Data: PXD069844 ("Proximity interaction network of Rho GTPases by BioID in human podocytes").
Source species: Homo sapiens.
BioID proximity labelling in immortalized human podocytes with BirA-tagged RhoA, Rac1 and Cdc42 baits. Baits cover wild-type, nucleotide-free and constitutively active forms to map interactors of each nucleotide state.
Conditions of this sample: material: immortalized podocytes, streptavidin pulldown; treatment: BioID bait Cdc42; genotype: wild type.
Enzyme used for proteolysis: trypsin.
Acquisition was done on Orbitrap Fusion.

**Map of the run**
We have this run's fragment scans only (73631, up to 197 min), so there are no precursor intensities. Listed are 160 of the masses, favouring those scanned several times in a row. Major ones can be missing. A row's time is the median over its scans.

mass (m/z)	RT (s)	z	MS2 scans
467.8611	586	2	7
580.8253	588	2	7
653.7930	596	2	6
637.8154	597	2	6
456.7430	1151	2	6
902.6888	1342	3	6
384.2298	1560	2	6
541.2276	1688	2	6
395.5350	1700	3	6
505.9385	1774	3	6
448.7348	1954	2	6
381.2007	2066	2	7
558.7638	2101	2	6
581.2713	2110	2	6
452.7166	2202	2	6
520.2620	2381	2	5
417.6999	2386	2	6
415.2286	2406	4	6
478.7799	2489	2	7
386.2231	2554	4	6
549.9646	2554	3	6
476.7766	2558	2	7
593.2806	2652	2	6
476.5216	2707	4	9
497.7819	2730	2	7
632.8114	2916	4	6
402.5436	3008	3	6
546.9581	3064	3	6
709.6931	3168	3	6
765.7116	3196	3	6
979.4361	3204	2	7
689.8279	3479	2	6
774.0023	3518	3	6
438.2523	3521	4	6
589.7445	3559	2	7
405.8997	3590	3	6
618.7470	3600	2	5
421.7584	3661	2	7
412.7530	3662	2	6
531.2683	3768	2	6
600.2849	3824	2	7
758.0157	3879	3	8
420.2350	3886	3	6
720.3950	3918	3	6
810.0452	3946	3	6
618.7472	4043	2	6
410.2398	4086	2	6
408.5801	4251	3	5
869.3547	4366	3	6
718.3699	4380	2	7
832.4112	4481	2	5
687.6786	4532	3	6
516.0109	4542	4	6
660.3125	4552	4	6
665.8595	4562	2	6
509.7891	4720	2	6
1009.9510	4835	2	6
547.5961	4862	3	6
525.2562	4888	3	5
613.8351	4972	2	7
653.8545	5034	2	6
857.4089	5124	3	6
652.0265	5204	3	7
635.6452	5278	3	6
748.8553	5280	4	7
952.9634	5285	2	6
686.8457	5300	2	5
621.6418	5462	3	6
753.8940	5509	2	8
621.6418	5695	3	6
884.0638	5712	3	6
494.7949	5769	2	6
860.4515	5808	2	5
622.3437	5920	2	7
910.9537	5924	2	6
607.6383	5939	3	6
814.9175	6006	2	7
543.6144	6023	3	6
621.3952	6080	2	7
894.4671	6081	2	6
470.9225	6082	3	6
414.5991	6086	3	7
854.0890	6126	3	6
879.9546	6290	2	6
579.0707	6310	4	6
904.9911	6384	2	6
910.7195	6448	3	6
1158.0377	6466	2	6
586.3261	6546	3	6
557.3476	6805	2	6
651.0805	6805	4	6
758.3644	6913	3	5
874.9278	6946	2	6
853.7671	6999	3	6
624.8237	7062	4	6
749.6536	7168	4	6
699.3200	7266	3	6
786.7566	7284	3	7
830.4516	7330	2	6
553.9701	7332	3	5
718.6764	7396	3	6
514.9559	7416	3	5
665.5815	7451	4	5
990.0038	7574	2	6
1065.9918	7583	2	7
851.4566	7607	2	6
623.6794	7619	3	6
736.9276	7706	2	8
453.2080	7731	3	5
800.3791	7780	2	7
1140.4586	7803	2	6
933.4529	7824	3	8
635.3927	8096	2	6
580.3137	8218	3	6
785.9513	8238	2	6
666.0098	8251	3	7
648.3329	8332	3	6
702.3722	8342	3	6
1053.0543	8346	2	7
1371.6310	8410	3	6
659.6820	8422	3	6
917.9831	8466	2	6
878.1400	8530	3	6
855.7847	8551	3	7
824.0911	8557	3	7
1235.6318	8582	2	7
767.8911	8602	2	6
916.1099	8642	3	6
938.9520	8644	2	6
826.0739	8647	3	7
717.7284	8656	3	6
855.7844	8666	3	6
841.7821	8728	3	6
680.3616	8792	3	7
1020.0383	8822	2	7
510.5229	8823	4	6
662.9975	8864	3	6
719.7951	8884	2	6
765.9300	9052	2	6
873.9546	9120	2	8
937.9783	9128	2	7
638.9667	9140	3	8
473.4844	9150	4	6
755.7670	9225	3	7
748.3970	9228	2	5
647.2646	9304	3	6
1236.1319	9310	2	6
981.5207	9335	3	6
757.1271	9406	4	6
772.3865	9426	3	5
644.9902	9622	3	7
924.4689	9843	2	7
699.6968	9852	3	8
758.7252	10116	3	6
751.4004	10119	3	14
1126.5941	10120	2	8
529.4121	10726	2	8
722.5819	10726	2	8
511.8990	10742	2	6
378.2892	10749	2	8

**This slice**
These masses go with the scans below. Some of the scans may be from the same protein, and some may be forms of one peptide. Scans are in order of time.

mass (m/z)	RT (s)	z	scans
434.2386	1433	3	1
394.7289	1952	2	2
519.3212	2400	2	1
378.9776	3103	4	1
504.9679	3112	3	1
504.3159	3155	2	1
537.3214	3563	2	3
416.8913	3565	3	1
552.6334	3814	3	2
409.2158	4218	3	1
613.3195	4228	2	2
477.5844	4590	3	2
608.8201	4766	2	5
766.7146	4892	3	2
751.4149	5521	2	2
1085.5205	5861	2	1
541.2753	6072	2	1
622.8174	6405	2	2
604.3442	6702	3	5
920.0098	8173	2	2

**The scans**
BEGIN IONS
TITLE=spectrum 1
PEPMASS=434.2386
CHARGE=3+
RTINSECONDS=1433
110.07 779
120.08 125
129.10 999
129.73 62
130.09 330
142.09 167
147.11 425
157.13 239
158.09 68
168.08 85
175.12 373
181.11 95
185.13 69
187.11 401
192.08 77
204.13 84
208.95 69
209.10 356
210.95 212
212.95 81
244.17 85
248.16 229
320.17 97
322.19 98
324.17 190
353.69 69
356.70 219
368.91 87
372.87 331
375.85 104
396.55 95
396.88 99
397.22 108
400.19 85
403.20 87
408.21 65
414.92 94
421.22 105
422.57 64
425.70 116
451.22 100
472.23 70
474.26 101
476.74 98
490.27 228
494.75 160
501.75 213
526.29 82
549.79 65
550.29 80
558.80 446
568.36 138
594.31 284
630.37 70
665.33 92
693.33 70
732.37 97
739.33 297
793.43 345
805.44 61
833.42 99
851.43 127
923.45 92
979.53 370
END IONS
Putative peptide: LAHK[Carboxymethyl]YRPETK (fair, 75%)
Fragment assignments:
129.10	y1-H2O+
110.07	immonium H
558.80	y8++
147.11	y1+
979.53	y7+
793.43	y6+
372.87	y8+++
130.09	y1-NH3+
594.31	y9++
157.13	a2+
248.16	y2+
490.27	y7++
397.22	y6++
474.26	y4+
396.88	y9+++ M+1
322.19	b3+
396.55	y9+++
550.29	y8-NH3++
185.13	b2+
549.79	y8-H2O++

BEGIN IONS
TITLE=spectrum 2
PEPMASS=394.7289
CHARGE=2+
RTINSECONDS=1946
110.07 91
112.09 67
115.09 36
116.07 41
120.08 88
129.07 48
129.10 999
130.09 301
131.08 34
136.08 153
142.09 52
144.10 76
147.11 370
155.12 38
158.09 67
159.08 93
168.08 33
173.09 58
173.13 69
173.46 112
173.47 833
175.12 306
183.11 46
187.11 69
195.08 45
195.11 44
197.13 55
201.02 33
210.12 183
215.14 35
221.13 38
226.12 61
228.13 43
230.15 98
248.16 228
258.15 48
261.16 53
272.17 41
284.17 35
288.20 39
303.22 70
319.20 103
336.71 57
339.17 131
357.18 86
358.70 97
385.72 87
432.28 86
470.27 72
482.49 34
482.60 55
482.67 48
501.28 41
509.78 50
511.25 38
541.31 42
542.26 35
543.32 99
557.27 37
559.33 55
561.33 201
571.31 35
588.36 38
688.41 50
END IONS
Putative peptide: [Formyl]-AKELATK (good, 90%)
Fragment assignments:
129.10	y1-H2O+
147.11	y1+
130.09	y1-NH3+
248.16	y2+
561.33	y5+
210.12	b2-H2O+
339.17	b3-H2O+
319.20	y3+
543.32	y5-H2O+
230.15	y2-H2O+
385.72	p-H2O++
357.18	b3+
432.28	y4+
470.27	b4+
228.13	b2+

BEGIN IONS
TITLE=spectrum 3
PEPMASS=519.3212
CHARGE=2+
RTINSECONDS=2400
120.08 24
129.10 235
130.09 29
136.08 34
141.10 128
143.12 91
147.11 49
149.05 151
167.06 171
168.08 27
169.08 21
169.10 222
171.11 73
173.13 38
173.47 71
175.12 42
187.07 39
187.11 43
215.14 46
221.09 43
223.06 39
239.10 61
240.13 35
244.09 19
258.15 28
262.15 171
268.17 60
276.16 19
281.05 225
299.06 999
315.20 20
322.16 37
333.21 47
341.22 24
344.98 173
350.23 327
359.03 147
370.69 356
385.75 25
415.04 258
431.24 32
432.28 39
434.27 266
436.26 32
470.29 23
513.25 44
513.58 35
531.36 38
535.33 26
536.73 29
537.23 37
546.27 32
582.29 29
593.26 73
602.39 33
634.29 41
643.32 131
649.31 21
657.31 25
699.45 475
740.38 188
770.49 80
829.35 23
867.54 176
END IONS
Putative peptide: VAPAPAVVK[Carboxymethyl]K (fair, 75%)
Fragment assignments:
699.45	y6+
350.23	y6++
434.27	y8++
129.10	y1-H2O+
867.54	y8+
143.12	a2+
770.49	y7+
171.11	b2+
268.17	b3+
147.11	y1+
333.21	y2+
432.28	y3+
531.36	y4+
240.13	internal-APA
602.39	y5+
436.26	b5+
130.09	y1-NH3+
535.33	internal-PAPAVV
385.75	y7++
315.20	y2-H2O+

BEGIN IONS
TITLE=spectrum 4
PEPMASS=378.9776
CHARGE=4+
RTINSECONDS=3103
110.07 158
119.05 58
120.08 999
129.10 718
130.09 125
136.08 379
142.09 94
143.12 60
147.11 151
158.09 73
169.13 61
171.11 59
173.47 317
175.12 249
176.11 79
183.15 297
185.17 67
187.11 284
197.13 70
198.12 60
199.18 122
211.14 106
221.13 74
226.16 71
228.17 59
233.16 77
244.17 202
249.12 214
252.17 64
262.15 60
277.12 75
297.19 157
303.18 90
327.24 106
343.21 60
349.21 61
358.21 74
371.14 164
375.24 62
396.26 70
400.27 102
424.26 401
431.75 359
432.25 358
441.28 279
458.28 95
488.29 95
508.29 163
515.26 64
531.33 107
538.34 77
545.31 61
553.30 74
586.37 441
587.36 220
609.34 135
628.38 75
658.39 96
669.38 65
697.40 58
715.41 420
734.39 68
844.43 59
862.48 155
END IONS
Putative peptide: KVVNPLFEK[Carboxymethyl]RPK (fair, 75%)
Fragment assignments:
120.08	immonium F
129.10	y1-H2O+
586.37	y4+
715.41	y5+
424.26	b4-NH3+
431.75	y6++
441.28	b4+
249.12	internal-FE-CO
244.17	y2+
862.48	y6+
147.11	y1+
130.09	y1-NH3+
211.14	b2-NH3+
327.24	b3+
400.27	y3+
488.29	y7++
538.34	b5+
277.12	internal-FE
358.21	y5++
226.16	y2-H2O+
349.21	y5-H2O++
343.21	internal-K[Carboxymethyl]R
228.17	b2+
697.40	y5-H2O+

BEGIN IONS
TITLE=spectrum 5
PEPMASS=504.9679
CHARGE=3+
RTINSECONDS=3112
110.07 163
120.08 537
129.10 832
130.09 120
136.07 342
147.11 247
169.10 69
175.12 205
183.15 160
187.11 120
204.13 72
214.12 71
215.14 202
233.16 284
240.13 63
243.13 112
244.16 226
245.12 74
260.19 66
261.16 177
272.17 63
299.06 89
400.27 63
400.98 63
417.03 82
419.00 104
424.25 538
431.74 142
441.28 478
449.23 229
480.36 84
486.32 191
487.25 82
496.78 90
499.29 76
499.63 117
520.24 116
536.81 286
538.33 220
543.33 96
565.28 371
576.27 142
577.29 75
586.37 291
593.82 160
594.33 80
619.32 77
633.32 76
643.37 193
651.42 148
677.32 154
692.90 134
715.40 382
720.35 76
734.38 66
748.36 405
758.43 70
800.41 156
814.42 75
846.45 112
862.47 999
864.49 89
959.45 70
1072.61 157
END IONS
Putative peptide: KVVNPLFEK[Carboxymethyl]RPK (fair, 75%)
Fragment assignments:
862.47	y6+
129.10	y1-H2O+
424.25	b4-NH3+
120.08	immonium F
441.28	b4+
715.40	y5+
586.37	y4+
536.81	y8++
147.11	y1+
244.16	y2+
538.33	b5+
643.37	y10++
261.16	b5-NH3++
593.82	y9++
1072.61	y8+
651.42	b6+
431.74	y6++
692.90	y11++
130.09	y1-NH3+
499.63	p-NH3+++ M+1
619.32	internal-FEK[Carboxymethyl]R
499.29	p-NH3+++
214.12	internal-VN
400.27	y3+

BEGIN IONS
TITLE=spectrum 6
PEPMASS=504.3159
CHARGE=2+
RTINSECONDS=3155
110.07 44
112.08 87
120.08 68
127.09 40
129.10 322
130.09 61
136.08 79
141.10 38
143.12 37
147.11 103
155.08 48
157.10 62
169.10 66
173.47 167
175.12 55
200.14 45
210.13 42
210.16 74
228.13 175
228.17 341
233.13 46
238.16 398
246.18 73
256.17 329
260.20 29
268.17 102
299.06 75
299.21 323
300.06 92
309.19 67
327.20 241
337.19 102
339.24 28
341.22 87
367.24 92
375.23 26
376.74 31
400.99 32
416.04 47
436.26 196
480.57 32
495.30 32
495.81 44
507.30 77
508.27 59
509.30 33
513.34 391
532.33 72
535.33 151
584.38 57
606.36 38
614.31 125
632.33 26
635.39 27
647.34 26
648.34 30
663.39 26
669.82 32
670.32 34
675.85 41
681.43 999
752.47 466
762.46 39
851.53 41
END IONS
Putative peptide: [Formyl]-KVAPAPAVVK (fair, 70%); or K[Formyl]VAPAPAVVK (speculative, 20%)
Fragment assignments (best match):
681.43	y7+
752.47	y8+
238.16	b2-H2O+
513.34	y5+
228.17	a2+
256.17	b2+
299.21	a3+
129.10	a1+
327.20	b3+
436.26	internal-PAPAV
535.33	internal-PAPAVV
147.11	y1+
268.17	internal-VAP
337.19	internal-APAP
367.24	internal-PAVV
341.22	y7++
246.18	y2+
309.19	b3-H2O+
169.10	internal-AP
157.10	b1+
130.09	y1-NH3+
584.38	y6+
851.53	y9+
762.46	b8+
141.10	internal-AP-CO
376.74	y8++
635.39	a7+
663.39	b7+

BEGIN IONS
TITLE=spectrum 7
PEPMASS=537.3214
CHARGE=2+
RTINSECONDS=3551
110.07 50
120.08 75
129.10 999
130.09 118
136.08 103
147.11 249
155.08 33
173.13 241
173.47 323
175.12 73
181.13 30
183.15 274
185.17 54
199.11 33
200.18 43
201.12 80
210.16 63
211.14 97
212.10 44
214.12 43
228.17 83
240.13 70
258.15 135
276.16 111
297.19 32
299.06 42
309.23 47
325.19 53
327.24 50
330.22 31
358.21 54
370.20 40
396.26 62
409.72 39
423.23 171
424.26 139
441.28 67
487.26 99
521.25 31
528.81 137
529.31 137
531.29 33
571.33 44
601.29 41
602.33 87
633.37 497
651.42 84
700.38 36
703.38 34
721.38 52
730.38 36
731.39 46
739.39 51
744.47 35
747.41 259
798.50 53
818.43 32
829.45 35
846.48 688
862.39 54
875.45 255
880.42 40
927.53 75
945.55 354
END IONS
Putative peptide: KVVNPLFEK (firm, 99%)
Fragment assignments:
129.10	y1-H2O+
846.48	y7+
633.37	y5+
945.55	y8+
747.41	y6+
147.11	y1+
423.23	y3+
424.26	b4-NH3+
529.31	p-NH3++ M+1
528.81	p-NH3++
258.15	y2-H2O+
130.09	y1-NH3+
276.16	y2+
487.26	internal-PLFE
211.14	b2-NH3+
651.42	b6+
228.17	b2+
927.53	b8+
120.08	immonium F
441.28	b4+
210.16	b2-H2O+
358.21	internal-PLF
325.19	internal-NPL
798.50	b7+
327.24	b3+
309.23	b3-H2O+
212.10	internal-NP
200.18	a2+
214.12	internal-VN
730.38	y6-NH3+
829.45	y7-NH3+

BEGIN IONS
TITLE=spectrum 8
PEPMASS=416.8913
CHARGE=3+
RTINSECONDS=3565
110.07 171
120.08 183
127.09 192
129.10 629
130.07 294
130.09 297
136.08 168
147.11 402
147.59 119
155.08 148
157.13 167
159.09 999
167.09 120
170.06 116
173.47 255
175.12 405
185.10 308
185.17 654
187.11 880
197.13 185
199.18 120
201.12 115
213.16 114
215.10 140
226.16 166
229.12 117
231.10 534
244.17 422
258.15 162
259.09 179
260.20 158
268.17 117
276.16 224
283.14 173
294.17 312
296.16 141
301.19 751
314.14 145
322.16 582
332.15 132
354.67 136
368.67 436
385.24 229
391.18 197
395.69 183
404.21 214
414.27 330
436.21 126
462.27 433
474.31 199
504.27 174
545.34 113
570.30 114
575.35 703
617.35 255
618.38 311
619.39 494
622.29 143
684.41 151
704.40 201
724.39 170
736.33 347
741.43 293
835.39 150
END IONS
Putative peptide: [Formyl]-RHWGGNVLGPK (good, 85%)
Fragment assignments:
159.09	immonium W
301.19	y3+
129.10	y1-H2O+
322.16	b2+
368.67	b6++
244.17	y2+
147.11	y1+
736.33	b6+
414.27	y4+
294.17	a2+
185.10	b1+
130.09	y1-NH3+
741.43	y8+
283.14	b4++
110.07	immonium H
226.16	y2-H2O+
684.41	y7+
835.39	b7+
622.29	b5+
268.17	internal-LGP

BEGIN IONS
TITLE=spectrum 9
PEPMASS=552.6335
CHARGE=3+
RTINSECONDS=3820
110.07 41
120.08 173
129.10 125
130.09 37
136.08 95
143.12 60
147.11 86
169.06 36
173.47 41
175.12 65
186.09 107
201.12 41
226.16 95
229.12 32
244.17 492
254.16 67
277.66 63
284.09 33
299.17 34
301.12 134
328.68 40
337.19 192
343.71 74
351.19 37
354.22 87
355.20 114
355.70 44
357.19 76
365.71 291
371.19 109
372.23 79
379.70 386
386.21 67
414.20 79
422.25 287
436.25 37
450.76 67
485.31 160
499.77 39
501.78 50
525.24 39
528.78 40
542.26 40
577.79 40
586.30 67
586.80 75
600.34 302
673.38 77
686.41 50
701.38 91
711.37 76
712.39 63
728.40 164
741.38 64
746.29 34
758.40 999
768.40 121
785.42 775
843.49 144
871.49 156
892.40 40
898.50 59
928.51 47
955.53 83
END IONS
Putative peptide: RPK[Carboxymethyl]NFGIGQDIQPK (fair, 70%)
Fragment assignments:
758.40	b6+
785.42	y7+
244.17	y2+
379.70	b6++
600.34	y5+
422.25	b3-H2O+
120.08	immonium F
728.40	y6+
485.31	y4+
871.49	b7+
843.49	a7+
301.12	internal-GQD
129.10	y1-H2O+
768.40	y7-NH3+
355.20	y3-NH3+
371.19	b6-NH3++
186.09	internal-GQ
226.16	y2-H2O+
701.38	b5+
354.22	y3-H2O+
147.11	y1+
955.53	y9+
414.20	internal-IGQD
372.23	y3+
673.38	a5+
711.37	y6-NH3+
586.80	b10++ M+1
254.16	b2+
586.30	b10++
741.38	b6-NH3+
277.66	b4++
898.50	y8+
928.51	b8+
355.70	y6-H2O++
201.12	internal-DI-CO
528.78	b9++
577.79	b10-NH3++
436.25	b7++
351.19	b5++
130.09	y1-NH3+
299.17	internal-IGQ
229.12	internal-DI

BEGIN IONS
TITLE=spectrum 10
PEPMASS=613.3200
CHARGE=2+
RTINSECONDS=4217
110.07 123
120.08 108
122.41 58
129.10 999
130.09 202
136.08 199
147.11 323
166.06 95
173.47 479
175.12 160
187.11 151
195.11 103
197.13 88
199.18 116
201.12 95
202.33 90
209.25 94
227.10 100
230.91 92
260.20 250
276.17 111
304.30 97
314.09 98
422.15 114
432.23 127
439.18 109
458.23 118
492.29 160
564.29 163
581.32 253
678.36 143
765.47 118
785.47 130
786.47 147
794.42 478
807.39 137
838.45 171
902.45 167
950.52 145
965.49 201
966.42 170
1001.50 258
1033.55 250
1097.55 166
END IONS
Putative peptide: KM[Oxidation]GVPYC[Carboxymethyl]IIK (firm, 99%)
Fragment assignments:
129.10	y1-H2O+
794.42	y6+
147.11	y1+
581.32	p-CH4SO++
1033.55	y9-CH4SO+
260.20	y2+
130.09	y1-NH3+
136.08	immonium Y
966.42	b8+
902.45	b8-CH4SO+
1097.55	y9+
950.52	y8+
432.23	b4+

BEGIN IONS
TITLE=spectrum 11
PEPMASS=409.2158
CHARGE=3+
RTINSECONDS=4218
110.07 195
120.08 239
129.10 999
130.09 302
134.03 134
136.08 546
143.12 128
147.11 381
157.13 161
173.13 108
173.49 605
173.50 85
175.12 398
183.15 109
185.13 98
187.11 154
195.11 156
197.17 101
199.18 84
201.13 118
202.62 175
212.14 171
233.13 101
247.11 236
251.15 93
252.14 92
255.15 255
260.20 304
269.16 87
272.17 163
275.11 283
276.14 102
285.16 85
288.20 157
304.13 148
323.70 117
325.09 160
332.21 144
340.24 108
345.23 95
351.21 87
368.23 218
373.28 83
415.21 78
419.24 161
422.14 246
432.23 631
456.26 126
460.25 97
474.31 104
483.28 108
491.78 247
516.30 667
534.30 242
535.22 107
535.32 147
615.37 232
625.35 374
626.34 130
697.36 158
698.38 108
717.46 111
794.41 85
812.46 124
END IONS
The same neutral mass as scan 10, in a different charge state and at about the same time. Shared peaks include that scan's b4+, y1+, y2+ and y6+.
Putative peptide: KM[Oxidation]GVPYC[Carboxymethyl]IIK (firm, 99%)
Fragment assignments:
129.10	y1-H2O+
432.23	b4+
136.08	immonium Y
147.11	y1+
260.20	y2+
130.09	y1-NH3+
422.14	internal-PYC[Carboxymethyl]
534.30	y4+
368.23	b4-CH4SO+
212.14	b2-CH4SO+
697.36	y5+
304.13	internal-M[Oxidation]GV
535.22	internal-PYC[Carboxymethyl]I
276.14	b2+
269.16	b3-CH4SO+
794.41	y6+
373.28	y3+
415.21	b4-NH3+

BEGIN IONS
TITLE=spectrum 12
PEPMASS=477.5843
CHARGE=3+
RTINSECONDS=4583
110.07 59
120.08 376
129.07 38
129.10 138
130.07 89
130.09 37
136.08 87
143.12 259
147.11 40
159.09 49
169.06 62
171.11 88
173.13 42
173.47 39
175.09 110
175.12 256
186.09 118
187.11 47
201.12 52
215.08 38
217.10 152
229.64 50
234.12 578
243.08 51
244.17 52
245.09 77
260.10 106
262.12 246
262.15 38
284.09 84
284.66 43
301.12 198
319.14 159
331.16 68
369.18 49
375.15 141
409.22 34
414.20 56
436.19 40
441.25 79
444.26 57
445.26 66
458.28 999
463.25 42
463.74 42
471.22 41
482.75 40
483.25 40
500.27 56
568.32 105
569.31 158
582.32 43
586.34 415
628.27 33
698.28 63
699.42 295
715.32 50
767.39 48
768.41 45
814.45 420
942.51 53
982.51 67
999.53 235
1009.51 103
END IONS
Putative peptide: NFGIGQDIQPK[Carboxymethyl]R (fair, 75%)
Fragment assignments:
458.28	y3+
234.12	a2+
814.45	y6+
586.34	y4+
120.08	immonium F
699.42	y5+
143.12	internal-GI-CO
175.12	y1+
262.12	b2+
999.53	y8+
301.12	internal-GQD
319.14	b3+
569.31	y4-NH3+
186.09	internal-GQ
568.32	y4-H2O+
171.11	internal-GI
441.25	y3-NH3+
245.09	b2-NH3+
982.51	y8-NH3+
414.20	internal-IGQD
500.27	y8++
942.51	y7+
229.64	y3++

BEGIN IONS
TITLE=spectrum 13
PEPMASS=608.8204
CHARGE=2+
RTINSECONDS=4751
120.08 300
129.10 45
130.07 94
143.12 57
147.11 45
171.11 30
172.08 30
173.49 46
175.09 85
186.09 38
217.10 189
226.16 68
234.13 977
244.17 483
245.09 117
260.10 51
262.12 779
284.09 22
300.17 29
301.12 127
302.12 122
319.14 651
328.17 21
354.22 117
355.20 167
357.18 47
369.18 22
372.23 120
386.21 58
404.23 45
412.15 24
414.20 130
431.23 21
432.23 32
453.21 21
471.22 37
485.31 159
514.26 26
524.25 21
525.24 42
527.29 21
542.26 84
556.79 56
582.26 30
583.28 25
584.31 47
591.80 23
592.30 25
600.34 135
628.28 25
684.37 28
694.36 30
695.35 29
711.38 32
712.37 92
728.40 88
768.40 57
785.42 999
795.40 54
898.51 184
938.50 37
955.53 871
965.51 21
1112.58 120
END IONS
Putative peptide: NFGIGQDIQPK (firm, 99%)
Fragment assignments:
785.42	y7+
234.13	a2+
955.53	y9+
262.12	b2+
319.14	b3+
244.17	y2+
120.08	immonium F
898.51	y8+
355.20	y3-NH3+
485.31	y4+
600.34	y5+
414.20	internal-IGQD
301.12	internal-GQD
302.12	b3-NH3+
372.23	y3+
245.09	b2-NH3+
354.22	y3-H2O+
728.40	y6+
226.16	y2-H2O+
143.12	internal-GI-CO
768.40	y7-NH3+
357.18	internal-QDI
147.11	y1+
129.10	y1-H2O+
404.23	a4+
186.09	internal-GQ
938.50	y9-NH3+
432.23	b4+
711.38	y6-NH3+
171.11	internal-GI

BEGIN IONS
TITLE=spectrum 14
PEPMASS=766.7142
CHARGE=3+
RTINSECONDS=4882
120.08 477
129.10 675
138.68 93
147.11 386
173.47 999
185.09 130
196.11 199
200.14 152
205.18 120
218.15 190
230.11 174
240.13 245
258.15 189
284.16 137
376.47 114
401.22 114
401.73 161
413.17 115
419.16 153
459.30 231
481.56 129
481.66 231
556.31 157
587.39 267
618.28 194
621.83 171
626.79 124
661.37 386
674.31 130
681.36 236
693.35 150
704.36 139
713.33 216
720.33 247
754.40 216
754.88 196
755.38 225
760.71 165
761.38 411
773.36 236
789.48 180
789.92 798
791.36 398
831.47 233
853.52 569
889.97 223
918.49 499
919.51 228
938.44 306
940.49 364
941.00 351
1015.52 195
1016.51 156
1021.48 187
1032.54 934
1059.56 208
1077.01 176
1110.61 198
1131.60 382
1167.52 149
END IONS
Putative peptide: [Formyl]-KTC[Carboxymethyl]TTVAFTQVNSEDKGALAK (tentative, 60%); or KT[Formyl]C[Carboxymethyl]TTVAFTQVNSEDKGALAK (speculative, 25%)
Fragment assignments (best match):
1032.54	y10+
789.92	y15++
129.10	a1+
918.49	y9+
120.08	immonium F
791.36	b7+
147.11	y1+
1131.60	y11+
940.49	y18++
938.44	b8+
587.39	y6+
720.33	b6+
240.13	b2-H2O+
773.36	b7-H2O+
831.47	y8+
459.30	y5+
889.97	y17++
754.40	y14++
1015.52	y10-NH3+
218.15	y2+
258.15	b2+
1021.48	b9-H2O+
230.11	internal-TQ
621.83	y12-NH3++
760.71	p-H2O+++
419.16	b3+
200.14	y2-H2O+
1167.52	b10+

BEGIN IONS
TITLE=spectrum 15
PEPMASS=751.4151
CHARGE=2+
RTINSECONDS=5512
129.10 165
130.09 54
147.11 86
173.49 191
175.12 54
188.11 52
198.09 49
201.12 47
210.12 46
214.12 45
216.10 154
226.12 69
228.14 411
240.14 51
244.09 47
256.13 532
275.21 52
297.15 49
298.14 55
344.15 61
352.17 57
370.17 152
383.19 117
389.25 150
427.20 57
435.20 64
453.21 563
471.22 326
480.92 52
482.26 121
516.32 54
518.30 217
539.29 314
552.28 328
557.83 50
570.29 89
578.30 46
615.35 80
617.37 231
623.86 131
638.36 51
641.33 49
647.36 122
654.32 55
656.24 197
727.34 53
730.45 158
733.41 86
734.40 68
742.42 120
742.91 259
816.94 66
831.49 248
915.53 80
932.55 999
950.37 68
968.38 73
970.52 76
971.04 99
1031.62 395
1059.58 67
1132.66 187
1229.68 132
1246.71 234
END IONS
Putative peptide: [Formyl]-AGVNTVTTLVENKK (good, 90%)
Fragment assignments:
932.55	y8+
453.21	b5-H2O+
256.13	b3+
228.14	a3+
1031.62	y9+
552.28	b6-H2O+
471.22	b5+
742.91	p-NH3++
831.49	y7+
1246.71	y11+
617.37	y5+
518.30	y4+
1132.66	y10+
129.10	y1-H2O+
730.45	y6+
216.10	internal-NT
370.17	b4+
389.25	y3+
1229.68	y11-NH3+
623.86	y11++
742.42	p-H2O++
570.29	b6+
147.11	y1+
915.53	y8-NH3+
352.17	b4-H2O+
654.32	b7-NH3+
130.09	y1-NH3+
188.11	internal-NT-CO
275.21	y2+
557.83	y10-H2O++
198.09	internal-NT-H2O
244.09	internal-EN
201.12	internal-TV
214.12	internal-VN

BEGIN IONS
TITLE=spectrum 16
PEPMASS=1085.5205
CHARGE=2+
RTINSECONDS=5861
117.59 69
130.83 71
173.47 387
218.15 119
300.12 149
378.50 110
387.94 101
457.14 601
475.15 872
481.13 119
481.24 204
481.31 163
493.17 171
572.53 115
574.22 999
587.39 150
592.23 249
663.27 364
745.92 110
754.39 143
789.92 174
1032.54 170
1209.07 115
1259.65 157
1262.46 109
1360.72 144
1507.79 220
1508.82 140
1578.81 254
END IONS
Putative peptide: [Formyl]-TC[Carboxymethyl]TTVAFTQVNSEDKGALAK (tentative, 40%)
Fragment assignments:
574.22	b5-H2O+
475.15	b4-H2O+
663.27	b6+
1578.81	y15+
592.23	b5+
1507.79	y14+
789.92	y15++
493.17	b4+
1032.54	y10+
1259.65	y12+
587.39	y6+
1360.72	y13+
754.39	y14++
218.15	y2+

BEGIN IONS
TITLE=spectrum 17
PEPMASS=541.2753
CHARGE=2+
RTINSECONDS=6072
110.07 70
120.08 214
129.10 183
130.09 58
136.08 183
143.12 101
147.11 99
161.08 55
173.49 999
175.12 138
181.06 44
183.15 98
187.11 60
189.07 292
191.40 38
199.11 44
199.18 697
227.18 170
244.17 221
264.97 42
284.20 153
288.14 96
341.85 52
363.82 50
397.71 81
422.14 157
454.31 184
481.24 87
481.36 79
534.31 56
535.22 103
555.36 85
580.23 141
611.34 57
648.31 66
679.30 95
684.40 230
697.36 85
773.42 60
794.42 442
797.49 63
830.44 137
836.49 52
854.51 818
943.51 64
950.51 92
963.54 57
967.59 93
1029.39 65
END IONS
Relative to scan 10, the neutral mass is about 144.09 Da lighter. The peaks in common include that scan's y1+, y6+ and y8+. Moved by the same mass: that scan's b4+ to 288.14 (b3+ here).
Putative peptide: MGVPYC[Carboxymethyl]IIK (firm, 99%)
Fragment assignments:
794.42	y6+
189.07	b2+
136.08	immonium Y
129.10	y1-H2O+
147.11	y1+
288.14	b3+
950.51	y8+
697.36	y5+
397.71	y6++
130.09	y1-NH3+
161.08	a2+
Another precursor seems to contribute: LLGIETPLPK/2 at m/z 540.84, with b2+ 227.18, y2+ 244.17, b3+ 284.20, y4+ 454.31, y5+ 555.36, y6+ 684.40, y7+ 797.49, y8+ 854.51, y9+ 967.59

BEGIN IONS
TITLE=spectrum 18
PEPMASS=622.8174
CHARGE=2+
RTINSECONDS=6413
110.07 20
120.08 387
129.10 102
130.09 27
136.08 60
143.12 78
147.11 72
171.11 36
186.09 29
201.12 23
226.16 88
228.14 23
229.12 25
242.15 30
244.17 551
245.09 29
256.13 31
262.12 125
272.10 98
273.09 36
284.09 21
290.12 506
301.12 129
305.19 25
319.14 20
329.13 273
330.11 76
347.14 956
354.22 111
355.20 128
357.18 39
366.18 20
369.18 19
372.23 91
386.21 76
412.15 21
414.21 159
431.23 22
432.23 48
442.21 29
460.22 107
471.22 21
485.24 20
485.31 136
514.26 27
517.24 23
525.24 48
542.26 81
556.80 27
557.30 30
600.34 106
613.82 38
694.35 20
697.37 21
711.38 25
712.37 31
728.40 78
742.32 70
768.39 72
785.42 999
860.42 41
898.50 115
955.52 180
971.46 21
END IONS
Relative to scan 13, the neutral mass is about 27.99 Da heavier. Recurring here: scan 13's y2+, y3+, y4+, y5+, y6+, y7+, y8+ and y9+. Moved by the same mass: that scan's b2+ to 290.12, b3+ to 347.14, b4+ to 460.22.
Putative peptide: [Formyl]-NFGIGQDIQPK (fair, 80%)
Fragment assignments:
785.42	y7+
347.14	b3+
244.17	y2+
290.12	b2+
120.08	immonium F
329.13	b3-H2O+
955.52	y9+
485.31	y4+
301.12	internal-GQD
355.20	y3-NH3+
262.12	a2+
898.50	y8+
354.22	y3-H2O+
460.22	b4+
600.34	y5+
129.10	y1-H2O+
272.10	b2-H2O+
372.23	y3+
226.16	y2-H2O+
143.12	internal-GI-CO
728.40	y6+
330.11	b3-NH3+
768.39	y7-NH3+
147.11	y1+
742.32	b7-H2O+
432.23	a4+
357.18	internal-QDI
613.82	p-H2O++
171.11	internal-GI
273.09	b2-NH3+
242.15	internal-IQ
442.21	b4-H2O+
186.09	internal-GQ
130.09	y1-NH3+
229.12	internal-DI
201.12	internal-DI-CO
228.14	internal-GIG
517.24	b5+
485.24	internal-QDIQ
319.14	a3+

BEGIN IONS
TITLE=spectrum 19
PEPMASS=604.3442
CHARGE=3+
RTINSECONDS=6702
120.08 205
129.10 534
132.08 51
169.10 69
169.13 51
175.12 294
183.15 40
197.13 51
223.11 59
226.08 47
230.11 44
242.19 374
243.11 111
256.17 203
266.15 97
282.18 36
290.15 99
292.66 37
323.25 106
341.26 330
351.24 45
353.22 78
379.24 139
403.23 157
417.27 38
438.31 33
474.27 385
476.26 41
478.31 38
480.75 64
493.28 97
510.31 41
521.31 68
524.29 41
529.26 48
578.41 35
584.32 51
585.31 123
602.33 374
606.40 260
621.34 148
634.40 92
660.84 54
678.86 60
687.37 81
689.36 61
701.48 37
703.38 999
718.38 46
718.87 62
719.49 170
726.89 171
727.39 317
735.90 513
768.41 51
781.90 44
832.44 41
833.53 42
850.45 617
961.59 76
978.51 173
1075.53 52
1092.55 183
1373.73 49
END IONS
Putative peptide: LKVPPAINQFTQALDR (firm, 99%)
Fragment assignments:
703.38	y6+
850.45	y7+
735.90	y13++
474.27	y4+
602.33	y5+
242.19	b2+
341.26	b3+
727.39	y13-NH3++
175.12	y1+
606.40	b6+
120.08	immonium F
1092.55	y9+
978.51	y8+
726.89	y13-H2O++
719.49	b7+
403.23	y3+
621.34	internal-PPAINQ
379.24	internal-PPAI
585.31	y5-NH3+
243.11	internal-NQ
323.25	b3-H2O+
290.15	y2+
493.28	internal-PPAIN
266.15	internal-PPA
687.37	y12++
961.59	b9+
169.10	internal-PA
480.75	y8-H2O++
678.86	y12-NH3++
1075.53	y9-NH3+
169.13	internal-VP-CO
197.13	internal-VP
584.32	y5-H2O+
1373.73	y12+
351.24	b7-H2O++
230.11	internal-TQ
833.53	b8+
832.44	y7-H2O+
524.29	internal-PAINQ
417.27	b8++
292.66	y5-H2O++
701.48	b7-H2O+
282.18	internal-PAI
578.41	a6+
438.31	b4+

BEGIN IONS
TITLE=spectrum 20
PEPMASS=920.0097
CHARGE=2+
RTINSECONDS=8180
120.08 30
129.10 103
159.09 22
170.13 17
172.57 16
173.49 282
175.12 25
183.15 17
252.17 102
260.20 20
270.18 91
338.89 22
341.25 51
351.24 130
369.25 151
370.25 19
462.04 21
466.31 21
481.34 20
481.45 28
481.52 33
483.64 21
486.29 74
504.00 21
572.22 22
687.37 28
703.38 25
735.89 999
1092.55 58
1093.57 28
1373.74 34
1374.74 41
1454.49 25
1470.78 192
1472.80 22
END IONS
Putative peptide: [Formyl]-LKVPPAINQFTQALDR (speculative, 35%)
Fragment assignments:
735.89	y13++
1470.78	y13+
369.25	b3+
351.24	b3-H2O+
252.17	b2-H2O+
270.18	b2+
486.29	b9-H2O++
1092.55	y9+
341.25	a3+
1374.74	y12+ M+1
1373.74	y12+
120.08	immonium F
687.37	y12++
703.38	y6+
175.12	y1+
466.31	b4+

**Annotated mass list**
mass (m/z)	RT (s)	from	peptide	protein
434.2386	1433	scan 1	LAHK[Carboxymethyl]YRPETK (uncertain)	RPL7A, if the peptide is right
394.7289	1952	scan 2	[Formyl]-AKELATK	RPL7A
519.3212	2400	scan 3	VAPAPAVVK[Carboxymethyl]K (uncertain)	RPL7A, if the peptide is right
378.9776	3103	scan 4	KVVNPLFEK[Carboxymethyl]RPK (uncertain)	RPL7A, if the peptide is right
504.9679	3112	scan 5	KVVNPLFEK[Carboxymethyl]RPK (uncertain)	RPL7A, if the peptide is right
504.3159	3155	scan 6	[Formyl]-KVAPAPAVVK (site uncertain)	RPL7A
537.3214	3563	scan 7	KVVNPLFEK	RPL7A
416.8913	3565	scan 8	[Formyl]-RHWGGNVLGPK	RPL7A
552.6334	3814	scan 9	RPK[Carboxymethyl]NFGIGQDIQPK (uncertain)	RPL7A, if the peptide is right
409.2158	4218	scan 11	KM[Oxidation]GVPYC[Carboxymethyl]IIK	RPL7A
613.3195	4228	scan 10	KM[Oxidation]GVPYC[Carboxymethyl]IIK	RPL7A
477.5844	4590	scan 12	NFGIGQDIQPK[Carboxymethyl]R (uncertain)	RPL7A, if the peptide is right
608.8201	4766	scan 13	NFGIGQDIQPK	RPL7A
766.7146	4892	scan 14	[Formyl]-KTC[Carboxymethyl]TTVAFTQVNSEDKGALAK (site uncertain)	RPL7A
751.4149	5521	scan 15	[Formyl]-AGVNTVTTLVENKK	RPL7A
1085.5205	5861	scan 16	[Formyl]-TC[Carboxymethyl]TTVAFTQVNSEDKGALAK (only a guess)	RPL7A, if the peptide is right
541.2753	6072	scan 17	MGVPYC[Carboxymethyl]IIK	RPL7A
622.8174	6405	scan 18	[Formyl]-NFGIGQDIQPK (uncertain)	RPL7A, if the peptide is right
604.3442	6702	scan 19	LKVPPAINQFTQALDR	RPL7A
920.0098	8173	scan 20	[Formyl]-LKVPPAINQFTQALDR (only a guess)	RPL7A, if the peptide is right

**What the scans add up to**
- Scans 2, 6, 7, 8, 10, 11, 13, 14, 15, 17 and 19: 10 peptides of Large ribosomal subunit protein eL8 (RPL7A, P62424). These scans cover residues 11-20, 26-34, 38-48, 74-89, 138-151, 176-185, 197-217, 235-245 and 258-264 of its 266 residues. Scans 1, 3, 4, 5, 9, 12, 16, 18 and 20 may belong here too.